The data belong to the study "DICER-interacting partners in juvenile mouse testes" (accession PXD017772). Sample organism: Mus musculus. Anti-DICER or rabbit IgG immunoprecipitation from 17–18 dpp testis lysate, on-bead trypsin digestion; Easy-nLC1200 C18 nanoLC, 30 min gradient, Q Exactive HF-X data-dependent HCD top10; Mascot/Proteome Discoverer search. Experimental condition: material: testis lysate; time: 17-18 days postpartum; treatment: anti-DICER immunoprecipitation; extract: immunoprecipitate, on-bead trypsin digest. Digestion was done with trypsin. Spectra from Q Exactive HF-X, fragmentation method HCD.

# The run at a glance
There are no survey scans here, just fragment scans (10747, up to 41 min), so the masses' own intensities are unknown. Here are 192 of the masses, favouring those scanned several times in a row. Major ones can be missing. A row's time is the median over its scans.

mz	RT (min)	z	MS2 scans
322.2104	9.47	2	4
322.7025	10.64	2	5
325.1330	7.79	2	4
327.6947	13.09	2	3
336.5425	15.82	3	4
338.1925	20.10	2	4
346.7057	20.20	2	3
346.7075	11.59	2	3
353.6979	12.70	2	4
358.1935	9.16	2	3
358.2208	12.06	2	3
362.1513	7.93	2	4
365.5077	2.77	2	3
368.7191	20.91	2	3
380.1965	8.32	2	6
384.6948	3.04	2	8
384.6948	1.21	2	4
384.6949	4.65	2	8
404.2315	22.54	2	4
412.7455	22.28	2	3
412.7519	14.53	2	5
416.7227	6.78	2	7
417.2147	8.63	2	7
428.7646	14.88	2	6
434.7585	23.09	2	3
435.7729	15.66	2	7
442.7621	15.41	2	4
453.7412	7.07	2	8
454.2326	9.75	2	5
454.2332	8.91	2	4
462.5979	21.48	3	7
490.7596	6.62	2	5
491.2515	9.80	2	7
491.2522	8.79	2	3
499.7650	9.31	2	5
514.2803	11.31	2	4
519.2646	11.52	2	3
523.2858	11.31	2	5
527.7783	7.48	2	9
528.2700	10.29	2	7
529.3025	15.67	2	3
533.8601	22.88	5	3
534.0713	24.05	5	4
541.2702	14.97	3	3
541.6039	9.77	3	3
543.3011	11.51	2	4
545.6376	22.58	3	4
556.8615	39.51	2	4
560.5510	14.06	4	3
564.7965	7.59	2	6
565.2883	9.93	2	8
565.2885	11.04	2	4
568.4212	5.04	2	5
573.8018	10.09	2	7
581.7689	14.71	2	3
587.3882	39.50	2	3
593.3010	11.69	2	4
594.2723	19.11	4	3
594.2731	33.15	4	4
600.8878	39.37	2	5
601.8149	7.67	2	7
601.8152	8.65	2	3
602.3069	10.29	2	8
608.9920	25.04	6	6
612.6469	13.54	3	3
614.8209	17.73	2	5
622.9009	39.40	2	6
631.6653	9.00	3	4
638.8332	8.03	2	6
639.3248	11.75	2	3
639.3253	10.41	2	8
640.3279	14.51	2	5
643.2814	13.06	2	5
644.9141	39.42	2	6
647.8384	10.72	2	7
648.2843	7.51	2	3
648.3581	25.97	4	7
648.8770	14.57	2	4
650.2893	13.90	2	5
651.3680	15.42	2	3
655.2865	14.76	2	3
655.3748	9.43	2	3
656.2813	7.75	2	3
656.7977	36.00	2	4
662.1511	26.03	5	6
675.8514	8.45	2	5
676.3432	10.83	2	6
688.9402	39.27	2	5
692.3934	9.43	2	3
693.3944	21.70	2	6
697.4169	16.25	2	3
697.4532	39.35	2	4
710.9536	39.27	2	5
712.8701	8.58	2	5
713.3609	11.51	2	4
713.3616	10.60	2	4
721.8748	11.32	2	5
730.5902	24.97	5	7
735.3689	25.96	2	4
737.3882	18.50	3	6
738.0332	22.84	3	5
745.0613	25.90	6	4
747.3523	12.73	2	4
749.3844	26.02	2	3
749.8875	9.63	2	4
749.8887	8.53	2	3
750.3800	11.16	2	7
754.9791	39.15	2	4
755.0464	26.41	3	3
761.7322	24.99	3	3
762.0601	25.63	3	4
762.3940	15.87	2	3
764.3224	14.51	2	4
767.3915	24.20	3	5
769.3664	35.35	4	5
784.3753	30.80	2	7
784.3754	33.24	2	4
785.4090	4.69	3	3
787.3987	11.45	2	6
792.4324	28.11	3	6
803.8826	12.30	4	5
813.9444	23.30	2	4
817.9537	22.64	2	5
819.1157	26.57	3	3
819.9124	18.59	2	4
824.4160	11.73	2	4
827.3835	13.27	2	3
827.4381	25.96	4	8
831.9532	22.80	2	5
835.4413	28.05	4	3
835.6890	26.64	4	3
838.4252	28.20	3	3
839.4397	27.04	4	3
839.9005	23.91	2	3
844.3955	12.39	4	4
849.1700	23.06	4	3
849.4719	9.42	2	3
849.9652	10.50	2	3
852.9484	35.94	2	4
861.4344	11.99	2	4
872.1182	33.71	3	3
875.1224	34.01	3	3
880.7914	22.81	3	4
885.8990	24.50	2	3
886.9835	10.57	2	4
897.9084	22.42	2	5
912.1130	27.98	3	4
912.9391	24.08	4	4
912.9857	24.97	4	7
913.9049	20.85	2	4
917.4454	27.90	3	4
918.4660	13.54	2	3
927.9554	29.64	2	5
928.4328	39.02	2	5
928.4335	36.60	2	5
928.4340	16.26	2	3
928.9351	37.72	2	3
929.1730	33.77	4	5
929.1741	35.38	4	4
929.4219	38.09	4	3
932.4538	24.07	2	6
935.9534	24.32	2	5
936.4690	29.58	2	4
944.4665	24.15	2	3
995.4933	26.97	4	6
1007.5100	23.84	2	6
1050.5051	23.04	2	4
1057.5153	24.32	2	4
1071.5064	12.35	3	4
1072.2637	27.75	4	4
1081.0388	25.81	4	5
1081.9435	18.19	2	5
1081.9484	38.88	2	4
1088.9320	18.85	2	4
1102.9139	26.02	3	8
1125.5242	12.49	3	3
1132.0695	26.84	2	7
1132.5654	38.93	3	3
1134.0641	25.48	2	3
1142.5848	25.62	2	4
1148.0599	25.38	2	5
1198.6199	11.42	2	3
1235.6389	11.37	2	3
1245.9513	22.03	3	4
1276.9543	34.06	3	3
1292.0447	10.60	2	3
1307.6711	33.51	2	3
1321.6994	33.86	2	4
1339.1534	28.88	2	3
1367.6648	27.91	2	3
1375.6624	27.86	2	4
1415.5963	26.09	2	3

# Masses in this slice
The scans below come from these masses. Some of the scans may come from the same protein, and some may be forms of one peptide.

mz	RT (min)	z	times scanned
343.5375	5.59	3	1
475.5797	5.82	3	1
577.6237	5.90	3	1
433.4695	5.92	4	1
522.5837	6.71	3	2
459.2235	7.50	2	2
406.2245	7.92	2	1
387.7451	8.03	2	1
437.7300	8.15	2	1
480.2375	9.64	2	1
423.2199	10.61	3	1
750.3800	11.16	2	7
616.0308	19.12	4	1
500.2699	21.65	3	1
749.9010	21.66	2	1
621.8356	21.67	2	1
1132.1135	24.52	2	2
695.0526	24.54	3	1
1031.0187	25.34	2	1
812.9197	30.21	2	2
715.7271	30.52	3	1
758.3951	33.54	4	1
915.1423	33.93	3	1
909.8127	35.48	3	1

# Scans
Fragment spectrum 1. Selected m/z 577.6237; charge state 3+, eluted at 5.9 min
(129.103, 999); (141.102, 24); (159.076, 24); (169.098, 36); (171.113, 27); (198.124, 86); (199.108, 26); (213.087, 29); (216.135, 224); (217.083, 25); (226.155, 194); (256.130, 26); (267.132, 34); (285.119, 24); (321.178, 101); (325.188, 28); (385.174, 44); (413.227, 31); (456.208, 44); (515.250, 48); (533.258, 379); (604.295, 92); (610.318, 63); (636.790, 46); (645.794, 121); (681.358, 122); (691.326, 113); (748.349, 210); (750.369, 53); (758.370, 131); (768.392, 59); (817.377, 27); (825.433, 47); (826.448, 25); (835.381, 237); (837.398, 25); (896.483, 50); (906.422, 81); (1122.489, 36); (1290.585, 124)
Assignments:
- y3, 321.178
- y5, 533.258
- y5(2+), 267.132
- y6, 604.295
- y7, 691.326
- y8, 748.349
- y9, 835.381
- y10, 906.422
- y12, 1122.489
- y14, 1290.585
- y14(2+), 645.794
- y16(2+), 758.370
- b2, 216.135
- b8(2+), 413.227
- b9, 896.483
- y1-18, 129.103
- y5-18, 515.250
- y9-18, 817.377
- y14-18(2+), 636.790
- b2-18, 198.124
- b2-17, 199.108
- int PA-28, 141.102
- int AS, 159.076
- int PA, 169.098
- int PD, 213.087
- int SE, 217.083
- int KP, 226.155
- int PAS, 256.130
- int PASE, 385.174
- int PASEA, 456.208
- int PKPASE, 610.318
Call: SKPKPASEASGSAPDSSK
Probability correct: 99%
Alternatives: nothing close
From: Spermatogenesis-associated serine-rich protein 2 (Spats2, Q8K1N4)

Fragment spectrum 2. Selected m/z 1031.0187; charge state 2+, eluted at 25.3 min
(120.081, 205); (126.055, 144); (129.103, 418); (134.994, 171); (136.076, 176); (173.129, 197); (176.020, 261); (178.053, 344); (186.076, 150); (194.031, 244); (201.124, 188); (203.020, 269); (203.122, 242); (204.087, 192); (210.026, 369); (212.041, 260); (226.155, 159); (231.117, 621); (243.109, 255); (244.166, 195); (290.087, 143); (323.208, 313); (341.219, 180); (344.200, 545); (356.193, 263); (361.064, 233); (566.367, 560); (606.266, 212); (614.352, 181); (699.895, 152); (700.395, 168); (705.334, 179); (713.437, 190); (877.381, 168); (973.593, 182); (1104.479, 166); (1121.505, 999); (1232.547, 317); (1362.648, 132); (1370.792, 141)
Assignments:
- y5, 606.266
- y6, 705.334
- y8, 877.381
- y10, 1121.505
- y12, 1362.648
- b2, 231.117
- b3, 344.200
- y1-18, 129.103
- y2-17, 201.124
- y10-17, 1104.479
- y11-17, 1232.547
- a2, 203.122
- int IIN, 341.219
- int INQ, 356.193
- imm F, 120.081
Call: MVIINQLQPFGDVC[Carbamidomethyl]NNAK
Probability correct: 90%
Alternatives: nothing close
From: General transcription factor II-I repeat domain-containing protein 1 (Gtf2ird1, Q9JI57)

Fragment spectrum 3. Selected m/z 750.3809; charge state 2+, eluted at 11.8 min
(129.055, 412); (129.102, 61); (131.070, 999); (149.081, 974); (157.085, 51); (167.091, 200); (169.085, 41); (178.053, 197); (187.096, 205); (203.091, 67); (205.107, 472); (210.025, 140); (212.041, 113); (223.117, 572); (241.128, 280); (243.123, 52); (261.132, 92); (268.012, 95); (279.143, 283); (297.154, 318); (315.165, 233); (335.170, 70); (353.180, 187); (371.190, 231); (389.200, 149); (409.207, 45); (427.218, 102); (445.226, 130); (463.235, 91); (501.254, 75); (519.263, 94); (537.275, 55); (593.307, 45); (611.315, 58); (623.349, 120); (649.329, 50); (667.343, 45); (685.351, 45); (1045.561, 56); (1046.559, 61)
Assignments: nothing assigned
Call: no peptide assigned

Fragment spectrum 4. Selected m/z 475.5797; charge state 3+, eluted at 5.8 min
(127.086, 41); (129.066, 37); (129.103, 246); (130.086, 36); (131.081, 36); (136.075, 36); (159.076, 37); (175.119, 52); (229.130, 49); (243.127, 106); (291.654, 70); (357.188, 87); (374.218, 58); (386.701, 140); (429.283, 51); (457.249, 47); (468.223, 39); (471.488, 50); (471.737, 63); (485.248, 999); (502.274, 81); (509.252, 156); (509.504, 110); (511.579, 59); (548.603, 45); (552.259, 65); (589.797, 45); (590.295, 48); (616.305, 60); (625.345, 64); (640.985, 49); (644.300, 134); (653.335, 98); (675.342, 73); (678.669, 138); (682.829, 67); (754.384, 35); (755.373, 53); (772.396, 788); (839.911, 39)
Assignments:
- y6, 675.342
- y7, 772.396
- y7(2+), 386.701
- b3, 357.188
- b4, 485.248
- b4(2+), 243.127
- b5(2+), 291.654
- b6, 653.335
- y1-18, 129.103
- y1-17, 130.086
- y7-18, 754.384
- y7-17, 755.373
- y11-18(2+), 590.295
- b4-17, 468.223
- a4, 457.249
- a6, 625.345
Call: RAEQPAPGEREGK
Probability correct: 90%
Alternatives: nothing close
From: La ribonucleoprotein 1B (Larp1b, F6U5V1)

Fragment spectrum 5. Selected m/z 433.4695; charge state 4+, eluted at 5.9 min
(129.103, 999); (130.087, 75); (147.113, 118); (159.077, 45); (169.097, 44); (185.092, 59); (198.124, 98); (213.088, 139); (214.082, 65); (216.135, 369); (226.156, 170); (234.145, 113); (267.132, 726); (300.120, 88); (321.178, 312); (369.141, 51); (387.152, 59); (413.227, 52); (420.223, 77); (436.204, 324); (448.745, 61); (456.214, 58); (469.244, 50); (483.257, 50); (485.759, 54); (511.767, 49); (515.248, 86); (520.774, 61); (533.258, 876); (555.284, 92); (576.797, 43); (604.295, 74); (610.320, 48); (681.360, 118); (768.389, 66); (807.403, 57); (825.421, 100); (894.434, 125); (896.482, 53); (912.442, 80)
Same neutral mass as scan 1, in a different charge state and at about the same time. The peaks in common include that scan's b2, b8(2+), b9, y3, y5, y5(2+) and y6.
Assignments:
- y1, 147.113
- y2, 234.145
- y3, 321.178
- y4, 436.204
- y5, 533.258
- y5(2+), 267.132
- y6, 604.295
- b2, 216.135
- b8(2+), 413.227
- b9, 896.482
- b9(2+), 448.745
- b11(2+), 520.774
- y1-18, 129.103
- y1-17, 130.087
- y5-18, 515.248
- b2-18, 198.124
- b10-18(2+), 483.257
- b11-18(2+), 511.767
- b12-18(2+), 555.284
- int AS, 159.077
- int PA, 169.097
- int PD-28, 185.092
- int PD, 213.088
- int KP, 226.156
- int PDS, 300.120
- int PDSS, 387.152
- int PKPASE, 610.320
Call: SKPKPASEASGSAPDSSK
Probability correct: 99%
Alternatives: nothing close
From: Spermatogenesis-associated serine-rich protein 2 (Spats2, Q8K1N4)

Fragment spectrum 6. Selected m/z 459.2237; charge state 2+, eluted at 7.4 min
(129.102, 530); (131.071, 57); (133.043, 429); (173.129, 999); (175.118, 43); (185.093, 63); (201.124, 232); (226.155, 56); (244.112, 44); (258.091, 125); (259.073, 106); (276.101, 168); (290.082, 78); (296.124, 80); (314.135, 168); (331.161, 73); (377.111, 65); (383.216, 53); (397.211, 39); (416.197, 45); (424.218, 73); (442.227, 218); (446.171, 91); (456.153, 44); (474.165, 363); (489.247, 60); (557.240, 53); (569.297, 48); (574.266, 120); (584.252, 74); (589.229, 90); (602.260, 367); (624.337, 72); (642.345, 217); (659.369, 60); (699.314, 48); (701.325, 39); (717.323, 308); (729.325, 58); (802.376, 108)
Assignments: nothing assigned
Call: not identified

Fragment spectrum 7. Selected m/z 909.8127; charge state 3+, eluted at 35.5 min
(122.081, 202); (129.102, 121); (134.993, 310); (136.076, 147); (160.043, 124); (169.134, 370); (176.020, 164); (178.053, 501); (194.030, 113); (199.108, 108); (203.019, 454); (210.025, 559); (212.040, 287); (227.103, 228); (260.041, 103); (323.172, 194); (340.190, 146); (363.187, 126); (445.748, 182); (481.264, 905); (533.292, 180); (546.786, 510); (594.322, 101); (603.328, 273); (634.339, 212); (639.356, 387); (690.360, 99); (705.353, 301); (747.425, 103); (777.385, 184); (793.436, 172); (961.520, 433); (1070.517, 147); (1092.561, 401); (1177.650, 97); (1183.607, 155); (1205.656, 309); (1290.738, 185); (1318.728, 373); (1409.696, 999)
Assignments:
- y3, 363.187
- y5, 533.292
- y6, 634.339
- y7, 747.425
- y9, 1070.517
- y10, 1183.607
- y12, 1409.696
- y12(2+), 705.353
- b7, 639.356
- b9, 793.436
- b10(2+), 445.748
- b11, 961.520
- b11(2+), 481.264
- b12, 1092.561
- b12(2+), 546.786
- b13, 1205.656
- b13(2+), 603.328
- b14, 1318.728
- y1-18, 129.102
- b13-18(2+), 594.322
- a13, 1177.650
- a14, 1290.738
- int PE-28, 199.108
- int PE, 227.103
- int PGPA, 323.172
- imm Y, 136.076
Call: RGPGGTLPGPAMLIPELC[Carbamidomethyl]YLTGLTDK
Probability correct: 99%
Alternatives: nothing close
From: Piwi-like protein 1 (Piwil1, Q9JMB7)

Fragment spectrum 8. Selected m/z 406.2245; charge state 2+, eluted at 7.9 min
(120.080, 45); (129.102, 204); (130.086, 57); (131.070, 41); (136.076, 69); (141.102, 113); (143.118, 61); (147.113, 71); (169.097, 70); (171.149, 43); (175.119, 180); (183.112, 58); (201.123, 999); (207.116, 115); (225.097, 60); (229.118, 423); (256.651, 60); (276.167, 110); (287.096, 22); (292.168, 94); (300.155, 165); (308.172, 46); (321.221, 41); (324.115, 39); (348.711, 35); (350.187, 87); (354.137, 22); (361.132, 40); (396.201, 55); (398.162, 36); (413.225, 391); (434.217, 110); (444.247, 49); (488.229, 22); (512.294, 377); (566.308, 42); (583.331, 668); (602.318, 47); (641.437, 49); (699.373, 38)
Assignments:
- y1, 175.119
- y2, 276.167
- y3, 413.225
- y4, 512.294
- y4(2+), 256.651
- y5, 583.331
- y5(2+), 292.168
- y6(2+), 348.711
- b2, 229.118
- b3, 300.155
- y3-17, 396.201
- y5-17, 566.308
- a2, 201.123
- int AVH, 308.172
Call: DLAVHTR
Probability correct: 99%
Alternatives: nothing close
From: Piwi-like protein 1 (Piwil1, Q9JMB7)

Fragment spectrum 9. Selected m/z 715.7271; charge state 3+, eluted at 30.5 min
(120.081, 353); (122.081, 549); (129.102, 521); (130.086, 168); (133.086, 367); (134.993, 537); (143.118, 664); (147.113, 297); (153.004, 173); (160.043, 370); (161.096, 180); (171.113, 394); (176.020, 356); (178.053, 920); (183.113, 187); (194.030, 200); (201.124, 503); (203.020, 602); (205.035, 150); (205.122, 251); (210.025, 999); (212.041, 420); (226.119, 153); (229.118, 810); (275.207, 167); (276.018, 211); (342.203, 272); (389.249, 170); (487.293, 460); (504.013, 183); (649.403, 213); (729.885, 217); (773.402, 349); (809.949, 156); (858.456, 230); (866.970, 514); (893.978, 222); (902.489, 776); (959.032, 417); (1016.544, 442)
Assignments:
- y1, 147.113
- y2, 275.207
- y3, 389.249
- y5, 649.403
- y13(2+), 809.949
- y14(2+), 866.970
- y15(2+), 902.489
- y16(2+), 959.032
- y17(2+), 1016.544
- b2, 229.118
- b3, 342.203
- y1-18, 129.102
- y1-17, 130.086
- y14-17(2+), 858.456
- y15-17(2+), 893.978
- a2, 201.124
- imm F, 120.081
Call: IDIANTLREQVQDLFNKK
Probability correct: 99%
Alternatives: nothing close
From: General transcription factor II-I repeat domain-containing protein 1 (Gtf2ird1, Q9JI57)

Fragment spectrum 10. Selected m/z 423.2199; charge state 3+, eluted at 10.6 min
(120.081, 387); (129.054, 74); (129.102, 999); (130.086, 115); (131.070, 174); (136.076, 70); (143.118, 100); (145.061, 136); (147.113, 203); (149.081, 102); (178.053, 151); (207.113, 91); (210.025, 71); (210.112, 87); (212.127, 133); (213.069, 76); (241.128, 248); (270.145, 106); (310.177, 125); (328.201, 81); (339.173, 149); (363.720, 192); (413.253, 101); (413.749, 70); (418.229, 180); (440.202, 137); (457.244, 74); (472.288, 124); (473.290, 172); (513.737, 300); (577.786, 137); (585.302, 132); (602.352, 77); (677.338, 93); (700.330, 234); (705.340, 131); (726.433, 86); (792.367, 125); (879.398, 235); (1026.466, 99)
Assignments:
- y1, 147.113
- y5, 677.338
- y5(2+), 339.173
- y6, 792.367
- y7, 879.398
- y7(2+), 440.202
- y8, 1026.466
- y8(2+), 513.737
- y9(2+), 577.786
- y1-18, 129.102
- y1-17, 130.086
- imm F, 120.081
Call: IKFSDDRVC[Carbamidomethyl]K
Probability correct: 99%
Alternatives: nothing close
From: Putative RNA-binding protein Luc7-like 2 (Luc7l2, Q7TNC4)

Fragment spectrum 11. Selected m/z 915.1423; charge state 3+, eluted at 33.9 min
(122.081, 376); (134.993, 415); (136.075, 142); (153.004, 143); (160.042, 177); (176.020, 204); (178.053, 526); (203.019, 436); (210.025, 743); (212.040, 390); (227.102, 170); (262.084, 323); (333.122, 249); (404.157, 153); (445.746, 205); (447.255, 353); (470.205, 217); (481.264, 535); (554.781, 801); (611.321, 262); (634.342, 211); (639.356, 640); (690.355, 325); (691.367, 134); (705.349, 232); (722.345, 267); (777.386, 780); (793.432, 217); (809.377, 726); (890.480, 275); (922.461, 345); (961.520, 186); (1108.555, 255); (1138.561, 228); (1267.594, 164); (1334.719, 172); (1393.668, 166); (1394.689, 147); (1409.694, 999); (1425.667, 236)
Relative to scan 7, the neutral mass is about 15.99 Da heavier. The peaks in common include scan 7's b7, b9, b10(2+), b11, b11(2+), y6, y12 and y12(2+). Shifted by that mass, divided by the ion's charge: scan 7's b12 to 1108.555, b12(2+) to 554.781, b13(2+) to 611.321, b14 to 1334.719.
Assignments:
- y6, 634.342
- y12, 1409.694
- y12(2+), 705.349
- b7, 639.356
- b9, 793.432
- b10, 890.480
- b10(2+), 445.746
- b11, 961.520
- b11(2+), 481.264
- b12, 1108.555
- b12(2+), 554.781
- b13(2+), 611.321
- b14, 1334.719
- int PGPAM[Oxidation], 470.205
- imm Y, 136.075
Call: RGPGGTLPGPAM[Oxidation]LIPELC[Carbamidomethyl]YLTGLTDK
Probability correct: 90%
Alternatives: nothing close
From: Piwi-like protein 1 (Piwil1, Q9JMB7)

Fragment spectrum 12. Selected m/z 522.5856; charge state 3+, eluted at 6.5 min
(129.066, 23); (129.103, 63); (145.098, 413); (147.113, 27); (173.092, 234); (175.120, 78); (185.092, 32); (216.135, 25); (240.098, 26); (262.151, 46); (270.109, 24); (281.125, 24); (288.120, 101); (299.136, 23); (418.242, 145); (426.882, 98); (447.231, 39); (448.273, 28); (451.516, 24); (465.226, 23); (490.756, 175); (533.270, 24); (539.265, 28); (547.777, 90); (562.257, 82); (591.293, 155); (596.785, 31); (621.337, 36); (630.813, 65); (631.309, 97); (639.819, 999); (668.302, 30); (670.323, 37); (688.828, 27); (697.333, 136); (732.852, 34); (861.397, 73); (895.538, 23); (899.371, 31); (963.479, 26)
Assignments:
- y1, 175.120
- y4, 418.242
- y5, 533.270
- y6, 670.323
- y9(2+), 490.756
- y10(2+), 547.777
- y11(2+), 591.293
- y12(2+), 639.819
- y12(3+), 426.882
- y13(2+), 697.333
- y13(3+), 465.226
- y14(2+), 732.852
- b2, 173.092
- b3, 288.120
- y9-17, 963.479
- y10-17(2+), 539.265
- y12-18(2+), 630.813
- y12-17(2+), 631.309
- b3-18, 270.109
- a2, 145.098
- int PS, 185.092
- int PSN-18, 281.125
- int PSN, 299.136
Call: TADPSNPGRHDSVGR
Probability correct: 99%
Alternatives: nothing close
From: Spermatogenesis-associated serine-rich protein 2 (Spats2, Q8K1N4)

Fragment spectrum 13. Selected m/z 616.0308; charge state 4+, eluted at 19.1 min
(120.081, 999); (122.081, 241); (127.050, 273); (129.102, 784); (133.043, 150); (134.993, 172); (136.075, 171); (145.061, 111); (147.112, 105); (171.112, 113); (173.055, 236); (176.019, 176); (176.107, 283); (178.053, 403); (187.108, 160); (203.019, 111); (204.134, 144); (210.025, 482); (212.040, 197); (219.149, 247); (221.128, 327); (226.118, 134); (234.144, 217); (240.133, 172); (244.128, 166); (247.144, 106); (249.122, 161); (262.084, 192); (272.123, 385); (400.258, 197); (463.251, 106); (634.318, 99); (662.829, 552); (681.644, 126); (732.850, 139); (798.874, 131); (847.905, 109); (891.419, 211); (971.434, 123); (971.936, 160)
Assignments:
- y2, 234.144
- y4, 463.251
- y12(2+), 732.850
- y14(2+), 847.905
- y15(2+), 891.419
- y16(2+), 971.434
- y17(3+), 681.644
- b2, 173.055
- b3, 272.123
- a2, 145.061
- a3, 244.128
- imm F, 120.081
- imm C(cam), 133.043
- imm Y, 136.075
- y16(2+) M+1, 971.936
Call: GDVFTC[Carbamidomethyl]SVMHEALHNHYTQKS
Probability correct: 90%
Alternatives: nothing close

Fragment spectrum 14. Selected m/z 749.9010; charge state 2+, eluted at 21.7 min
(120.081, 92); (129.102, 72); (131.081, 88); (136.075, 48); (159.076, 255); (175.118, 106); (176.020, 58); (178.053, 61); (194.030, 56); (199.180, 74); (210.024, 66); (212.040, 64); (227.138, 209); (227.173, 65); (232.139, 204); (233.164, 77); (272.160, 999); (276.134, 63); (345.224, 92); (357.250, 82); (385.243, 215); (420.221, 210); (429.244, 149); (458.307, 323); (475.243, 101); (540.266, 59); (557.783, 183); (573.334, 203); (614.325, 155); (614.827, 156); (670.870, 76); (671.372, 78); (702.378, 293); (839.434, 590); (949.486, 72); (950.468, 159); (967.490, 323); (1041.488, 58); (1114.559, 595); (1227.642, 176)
Assignments:
- y1, 175.118
- y2, 232.139
- y3, 345.224
- y4, 458.307
- y5, 573.334
- y6, 702.378
- y7, 839.434
- y7(2+), 420.221
- y8, 967.490
- y9, 1114.559
- y9(2+), 557.783
- y10, 1227.642
- y10(2+), 614.325
- y11(2+), 670.870
- b2, 159.076
- b3, 272.160
- b4, 385.243
- b9, 1041.488
- y8-18, 949.486
- y8-17, 950.468
- y8-18(2+), 475.243
- a2, 131.081
- a4, 357.250
- int LL-28, 199.180
- int LL, 227.173
- int FQ, 276.134
- imm F, 120.081
- y10(2+) M+1, 614.827
- y11(2+) M+1, 671.372
Call: SALLFQHEDLIGR
Probability correct: 99%
Alternatives: nothing close
From: Piwi-like protein 1 (Piwil1, Q9JMB7)

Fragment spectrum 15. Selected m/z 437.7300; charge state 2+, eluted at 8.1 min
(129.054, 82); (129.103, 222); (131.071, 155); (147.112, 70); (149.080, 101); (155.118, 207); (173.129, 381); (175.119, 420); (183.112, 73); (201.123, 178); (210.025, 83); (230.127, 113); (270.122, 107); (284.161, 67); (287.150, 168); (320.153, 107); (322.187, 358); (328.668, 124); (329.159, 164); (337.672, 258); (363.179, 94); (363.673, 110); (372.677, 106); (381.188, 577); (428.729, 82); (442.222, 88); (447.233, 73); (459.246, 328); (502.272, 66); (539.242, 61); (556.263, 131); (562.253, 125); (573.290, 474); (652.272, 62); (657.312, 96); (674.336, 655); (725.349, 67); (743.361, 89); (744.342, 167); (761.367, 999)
Assignments:
- y1, 175.119
- y2, 322.187
- y3, 459.246
- y4, 573.290
- y4(2+), 287.150
- y5, 674.336
- y5(2+), 337.672
- y6, 761.367
- y6(2+), 381.188
- b2, 201.123
- y3-17, 442.222
- y4-17, 556.263
- y5-17, 657.312
- y5-18(2+), 328.668
- y5-17(2+), 329.159
- y6-18, 743.361
- y6-17, 744.342
- y6-17(2+), 372.677
- b2-18, 183.112
- b3-18, 284.161
- a2, 173.129
- parent-18(2+), 428.729
Call: LSTNHFR
Probability correct: 99%
Alternatives: nothing close
From: Piwi-like protein 1 (Piwil1, Q9JMB7)

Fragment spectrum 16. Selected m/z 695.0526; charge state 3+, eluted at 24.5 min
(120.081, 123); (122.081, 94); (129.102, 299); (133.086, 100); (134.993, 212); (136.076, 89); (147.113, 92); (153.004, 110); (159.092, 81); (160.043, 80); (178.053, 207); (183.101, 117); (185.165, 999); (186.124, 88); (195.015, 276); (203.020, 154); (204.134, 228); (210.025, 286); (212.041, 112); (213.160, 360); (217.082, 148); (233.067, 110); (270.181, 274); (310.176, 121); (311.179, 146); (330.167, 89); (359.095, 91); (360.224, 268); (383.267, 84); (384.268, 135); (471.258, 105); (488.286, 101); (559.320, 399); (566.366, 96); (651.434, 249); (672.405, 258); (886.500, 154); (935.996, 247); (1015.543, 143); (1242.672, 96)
Assignments:
- y1, 147.113
- y2, 204.134
- y4, 360.224
- y5, 488.286
- y6, 559.320
- y7, 672.405
- y9, 886.500
- y10, 1015.543
- y12, 1242.672
- y18(2+), 935.996
- b2, 213.160
- y1-18, 129.102
- y2-18, 186.124
- y5-17, 471.258
- a2, 185.165
- int SE, 217.082
- int ISE, 330.167
Call: VISELNGKNIEDVIAQGVGK
Probability correct: 99%
Alternatives: nothing close
From: Large ribosomal subunit protein P2 (Rplp2, P99027)

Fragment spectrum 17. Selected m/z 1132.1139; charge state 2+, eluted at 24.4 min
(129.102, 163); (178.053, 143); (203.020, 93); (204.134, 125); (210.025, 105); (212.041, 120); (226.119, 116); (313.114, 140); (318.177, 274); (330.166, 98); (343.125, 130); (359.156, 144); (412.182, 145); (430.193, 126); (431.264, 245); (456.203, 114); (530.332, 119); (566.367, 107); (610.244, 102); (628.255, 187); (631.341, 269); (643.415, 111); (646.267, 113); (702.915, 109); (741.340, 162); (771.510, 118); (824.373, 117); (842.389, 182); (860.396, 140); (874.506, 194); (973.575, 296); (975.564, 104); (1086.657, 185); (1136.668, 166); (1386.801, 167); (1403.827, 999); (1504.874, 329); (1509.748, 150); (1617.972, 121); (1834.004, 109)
Assignments: nothing assigned
Call: unknown

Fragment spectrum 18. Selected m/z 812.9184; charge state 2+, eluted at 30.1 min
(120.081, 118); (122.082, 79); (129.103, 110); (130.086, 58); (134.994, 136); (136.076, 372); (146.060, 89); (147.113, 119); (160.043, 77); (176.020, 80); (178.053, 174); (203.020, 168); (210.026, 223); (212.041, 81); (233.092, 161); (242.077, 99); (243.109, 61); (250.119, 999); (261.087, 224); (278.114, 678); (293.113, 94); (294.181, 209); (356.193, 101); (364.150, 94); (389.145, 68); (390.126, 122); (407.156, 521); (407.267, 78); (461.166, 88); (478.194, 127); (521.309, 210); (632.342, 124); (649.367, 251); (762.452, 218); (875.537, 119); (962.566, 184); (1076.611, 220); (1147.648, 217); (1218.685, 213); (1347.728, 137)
Assignments:
- y1, 147.113
- y2, 294.181
- y3, 407.267
- y4, 521.309
- y5, 649.367
- y6, 762.452
- y7, 875.537
- y8, 962.566
- y9, 1076.611
- y10, 1147.648
- y11, 1218.685
- y12, 1347.728
- b2, 278.114
- b3, 407.156
- b4, 478.194
- y1-18, 129.103
- y1-17, 130.086
- y5-17, 632.342
- b2-17, 261.087
- b3-18, 389.145
- b3-17, 390.126
- b4-17, 461.166
- a2, 250.119
- int QN, 243.109
- int YE, 293.113
- int IQN, 356.193
- int YEA, 364.150
- imm F, 120.081
- imm Y, 136.076
Call: NYEAANSLIQNLFK
Probability correct: 99%
Alternatives: nothing close
From: Piwi-like protein 1 (Piwil1, Q9JMB7)

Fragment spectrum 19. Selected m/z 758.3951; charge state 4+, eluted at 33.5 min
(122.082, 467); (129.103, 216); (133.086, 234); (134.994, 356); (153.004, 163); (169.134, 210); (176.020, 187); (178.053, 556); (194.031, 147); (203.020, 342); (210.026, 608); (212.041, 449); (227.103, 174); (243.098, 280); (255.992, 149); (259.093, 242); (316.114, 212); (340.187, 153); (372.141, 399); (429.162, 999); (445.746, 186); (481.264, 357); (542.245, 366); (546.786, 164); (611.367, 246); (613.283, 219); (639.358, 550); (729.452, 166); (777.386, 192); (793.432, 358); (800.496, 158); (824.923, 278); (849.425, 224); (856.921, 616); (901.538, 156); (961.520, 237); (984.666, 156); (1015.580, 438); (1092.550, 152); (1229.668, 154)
Relative to scan 11, the neutral mass is about 287.15 Da heavier. The peaks in common include scan 11's b7, b9, b10(2+), b11 and b11(2+).
Assignments:
- y14(2+), 856.921
- b7, 639.358
- b9, 793.432
- b10(2+), 445.746
- b11, 961.520
- b11(2+), 481.264
- b12(2+), 546.786
- y14-64(2+), 824.923
- a7, 611.367
- int IPE, 340.187
Call: RGPGGTLPGPAMLIPELC[Carbamidomethyl]YLTGLTDKM[Oxidation]R
Probability correct: 60%
Alternatives: nothing close
From: Piwi-like protein 1 (Piwil1, Q9JMB7), if the peptide is right

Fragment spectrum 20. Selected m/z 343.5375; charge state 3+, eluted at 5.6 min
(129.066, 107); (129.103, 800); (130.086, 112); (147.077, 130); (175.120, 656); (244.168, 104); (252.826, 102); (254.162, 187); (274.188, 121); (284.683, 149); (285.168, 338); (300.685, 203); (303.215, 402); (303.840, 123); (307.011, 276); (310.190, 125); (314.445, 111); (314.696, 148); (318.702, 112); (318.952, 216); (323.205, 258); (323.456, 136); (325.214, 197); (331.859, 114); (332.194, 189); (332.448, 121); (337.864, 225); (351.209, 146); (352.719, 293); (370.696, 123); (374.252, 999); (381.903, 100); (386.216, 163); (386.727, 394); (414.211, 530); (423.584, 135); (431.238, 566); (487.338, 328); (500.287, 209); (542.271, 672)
Assignments:
- y1, 175.120
- y2, 303.215
- y3, 374.252
- y4, 487.338
- b2, 285.168
- b3, 414.211
- b4, 542.271
- a3, 386.216
- parent-17(3+), 337.864
Call: RQEQIAKR
Probability correct: 99%
Alternatives: nothing close
From: Small ribosomal subunit protein eS6 (Rps6, P62754)

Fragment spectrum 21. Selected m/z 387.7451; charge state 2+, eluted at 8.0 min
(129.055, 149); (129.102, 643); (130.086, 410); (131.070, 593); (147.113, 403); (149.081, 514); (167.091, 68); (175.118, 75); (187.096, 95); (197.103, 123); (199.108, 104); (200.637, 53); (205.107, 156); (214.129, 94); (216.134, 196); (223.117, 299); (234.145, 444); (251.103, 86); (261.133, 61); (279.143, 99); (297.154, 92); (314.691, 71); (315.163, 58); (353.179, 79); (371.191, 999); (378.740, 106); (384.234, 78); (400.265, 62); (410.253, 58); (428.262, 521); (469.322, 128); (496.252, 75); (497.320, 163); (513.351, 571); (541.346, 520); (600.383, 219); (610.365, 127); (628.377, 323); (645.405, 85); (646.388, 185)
Assignments:
- y1, 147.113
- y2, 234.145
- b4, 428.262
- b5, 541.346
- b6, 628.377
- b6(2+), 314.691
- y1-18, 129.102
- y1-17, 130.086
- y2-18, 216.134
- b4-18, 410.253
- b6-18, 610.365
- a4, 400.265
- a5, 513.351
- a6, 600.383
- parent-18(2+), 378.740
Call: LRGTISK
Probability correct: 85%
Alternatives: nothing close
From: DNA-binding protein Rfx5 (Rfx5, Q9JL61)

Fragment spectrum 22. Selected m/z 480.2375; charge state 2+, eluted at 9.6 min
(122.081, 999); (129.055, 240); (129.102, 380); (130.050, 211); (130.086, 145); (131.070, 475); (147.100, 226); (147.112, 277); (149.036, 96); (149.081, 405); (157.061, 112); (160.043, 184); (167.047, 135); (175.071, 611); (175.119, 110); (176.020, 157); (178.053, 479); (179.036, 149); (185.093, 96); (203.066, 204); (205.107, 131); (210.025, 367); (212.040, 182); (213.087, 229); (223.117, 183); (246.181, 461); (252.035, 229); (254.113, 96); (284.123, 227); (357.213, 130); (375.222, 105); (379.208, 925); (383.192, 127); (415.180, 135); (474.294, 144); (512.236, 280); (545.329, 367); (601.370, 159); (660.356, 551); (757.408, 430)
Assignments:
- y1, 147.112
- y2, 246.181
- y3, 375.222
- y4, 474.294
- y5, 545.329
- y6, 660.356
- y7, 757.408
- y7(2+), 379.208
- b2, 203.066
- y1-18, 129.102
- y1-17, 130.086
- y3-18, 357.213
- a2, 175.071
- int PDA, 284.123
- int PDAV, 383.192
- int DAVE, 415.180
- int PDAVE, 512.236
Call: DSPDAVEVK
Probability correct: 99%
Alternatives: nothing close
From: General transcription factor II-I repeat domain-containing protein 1 (Gtf2ird1, Q9JI57)

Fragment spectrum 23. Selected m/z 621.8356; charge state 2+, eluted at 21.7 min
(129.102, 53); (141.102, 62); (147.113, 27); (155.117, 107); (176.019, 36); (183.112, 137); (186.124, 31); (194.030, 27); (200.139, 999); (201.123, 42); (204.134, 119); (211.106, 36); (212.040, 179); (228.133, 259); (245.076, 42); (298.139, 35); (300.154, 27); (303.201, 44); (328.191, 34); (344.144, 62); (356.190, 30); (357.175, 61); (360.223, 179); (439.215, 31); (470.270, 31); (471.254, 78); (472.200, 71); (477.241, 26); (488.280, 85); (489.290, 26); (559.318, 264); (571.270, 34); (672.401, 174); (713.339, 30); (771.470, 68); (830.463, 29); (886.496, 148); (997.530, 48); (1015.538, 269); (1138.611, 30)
Compared with scan 16, the neutral mass is about 840.48 Da lighter. Recurring here: that scan's y1, y2, y4, y5, y6, y7, y9 and y10.
Assignments:
- y1, 147.113
- y2, 204.134
- y3, 303.201
- y4, 360.223
- y5, 488.280
- y6, 559.318
- y7, 672.401
- y8, 771.470
- y9, 886.496
- y10, 1015.538
- b2, 228.133
- b3, 357.175
- b4, 472.200
- b5, 571.270
- y1-18, 129.102
- y2-18, 186.124
- y5-17, 471.254
- y7-17(2+), 328.191
- y10-18, 997.530
- b2-17, 211.106
- a2, 200.139
- int ED, 245.076
- int EDV, 344.144
- int AQGV, 356.190
Call: NIEDVIAQGVGK
Probability correct: 99%
Alternatives: nothing close
From: Large ribosomal subunit protein P2 (Rplp2, P99027)

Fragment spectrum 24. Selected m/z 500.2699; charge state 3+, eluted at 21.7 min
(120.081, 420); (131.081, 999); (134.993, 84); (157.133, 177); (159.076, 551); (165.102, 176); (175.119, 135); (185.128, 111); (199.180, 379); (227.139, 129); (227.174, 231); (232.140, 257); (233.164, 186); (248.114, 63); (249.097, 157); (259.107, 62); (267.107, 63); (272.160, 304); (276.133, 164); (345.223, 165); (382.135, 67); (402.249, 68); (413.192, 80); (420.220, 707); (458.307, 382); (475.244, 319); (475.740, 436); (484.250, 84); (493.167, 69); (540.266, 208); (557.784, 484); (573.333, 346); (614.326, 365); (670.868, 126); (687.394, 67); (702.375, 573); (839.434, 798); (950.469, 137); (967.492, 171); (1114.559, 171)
Same neutral mass as scan 14, at another charge and at about the same time. The peaks in common include that scan's y6, y7, y7(2+), y8, y9, y9(2+), y10(2+) and y11(2+).
Assignments:
- y1, 175.119
- y2, 232.140
- y3, 345.223
- y4, 458.307
- y5, 573.333
- y6, 702.375
- y7, 839.434
- y7(2+), 420.220
- y8, 967.492
- y8(2+), 484.250
- y9, 1114.559
- y9(2+), 557.784
- y10(2+), 614.326
- y11(2+), 670.868
- b2, 159.076
- b3, 272.160
- y8-17, 950.469
- y8-18(2+), 475.244
- y8-17(2+), 475.740
- a2, 131.081
- int AL-28, 157.133
- int AL, 185.128
- int LL-28, 199.180
- int LL, 227.174
- int HE-18, 249.097
- int HE, 267.107
- int FQ, 276.133
- int HED, 382.135
- int FQH, 413.192
- imm F, 120.081
Call: SALLFQHEDLIGR
Probability correct: 99%
Alternatives: nothing close
From: Piwi-like protein 1 (Piwil1, Q9JMB7)

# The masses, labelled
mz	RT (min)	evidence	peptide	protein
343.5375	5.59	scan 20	RQEQIAKR	Rps6
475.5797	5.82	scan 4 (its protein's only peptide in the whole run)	RAEQPAPGEREGK	Larp1b (rests on one peptide)
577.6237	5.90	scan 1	SKPKPASEASGSAPDSSK	Spats2
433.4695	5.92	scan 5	SKPKPASEASGSAPDSSK	Spats2
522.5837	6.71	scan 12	TADPSNPGRHDSVGR	Spats2
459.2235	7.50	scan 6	unknown	-
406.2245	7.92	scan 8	DLAVHTR	Piwil1
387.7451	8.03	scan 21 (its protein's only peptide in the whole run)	LRGTISK	Rfx5 (rests on one peptide)
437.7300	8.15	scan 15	LSTNHFR	Piwil1
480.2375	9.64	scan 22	DSPDAVEVK	Gtf2ird1
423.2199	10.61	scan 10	IKFSDDRVC[Carbamidomethyl]K	Luc7l2
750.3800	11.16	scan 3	unknown	-
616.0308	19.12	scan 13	GDVFTC[Carbamidomethyl]SVMHEALHNHYTQKS	-
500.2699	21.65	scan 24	SALLFQHEDLIGR	Piwil1
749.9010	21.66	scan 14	SALLFQHEDLIGR	Piwil1
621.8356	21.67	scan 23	NIEDVIAQGVGK	Rplp2
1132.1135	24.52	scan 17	unknown	-
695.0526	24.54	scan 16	VISELNGKNIEDVIAQGVGK	Rplp2
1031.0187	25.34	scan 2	MVIINQLQPFGDVC[Carbamidomethyl]NNAK	Gtf2ird1
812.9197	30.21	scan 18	NYEAANSLIQNLFK	Piwil1
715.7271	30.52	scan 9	IDIANTLREQVQDLFNKK	Gtf2ird1
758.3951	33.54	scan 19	RGPGGTLPGPAMLIPELC[Carbamidomethyl]YLTGLTDKM[Oxidation]R (uncertain)	Piwil1, if the peptide is right
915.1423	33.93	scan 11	RGPGGTLPGPAM[Oxidation]LIPELC[Carbamidomethyl]YLTGLTDK	Piwil1
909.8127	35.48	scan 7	RGPGGTLPGPAMLIPELC[Carbamidomethyl]YLTGLTDK	Piwil1

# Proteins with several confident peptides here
- Scans 1, 5 and 12: 2 peptides of Spermatogenesis-associated serine-rich protein 2 (Spats2, Q8K1N4). These scans cover residues 94-111 and 461-475 of its 545 residues.
- Scans 2, 9 and 22: 3 peptides of General transcription factor II-I repeat domain-containing protein 1 (Gtf2ird1, Q9JI57). These scans cover residues 684-701, 845-853 and 987-1004 of its 1104 residues.
- Scans 7, 8, 11, 14, 15, 18 and 24: 5 peptides of Piwi-like protein 1 (Piwil1, Q9JMB7). These scans cover residues 115-121, 148-160, 371-396, 406-412 and 505-518 of its 862 residues. Scan 19 may belong here too.
- Scans 16 and 23: 2 peptides of Large ribosomal subunit protein P2 (Rplp2, P99027). These scans cover residues 42-61 of its 115 residues.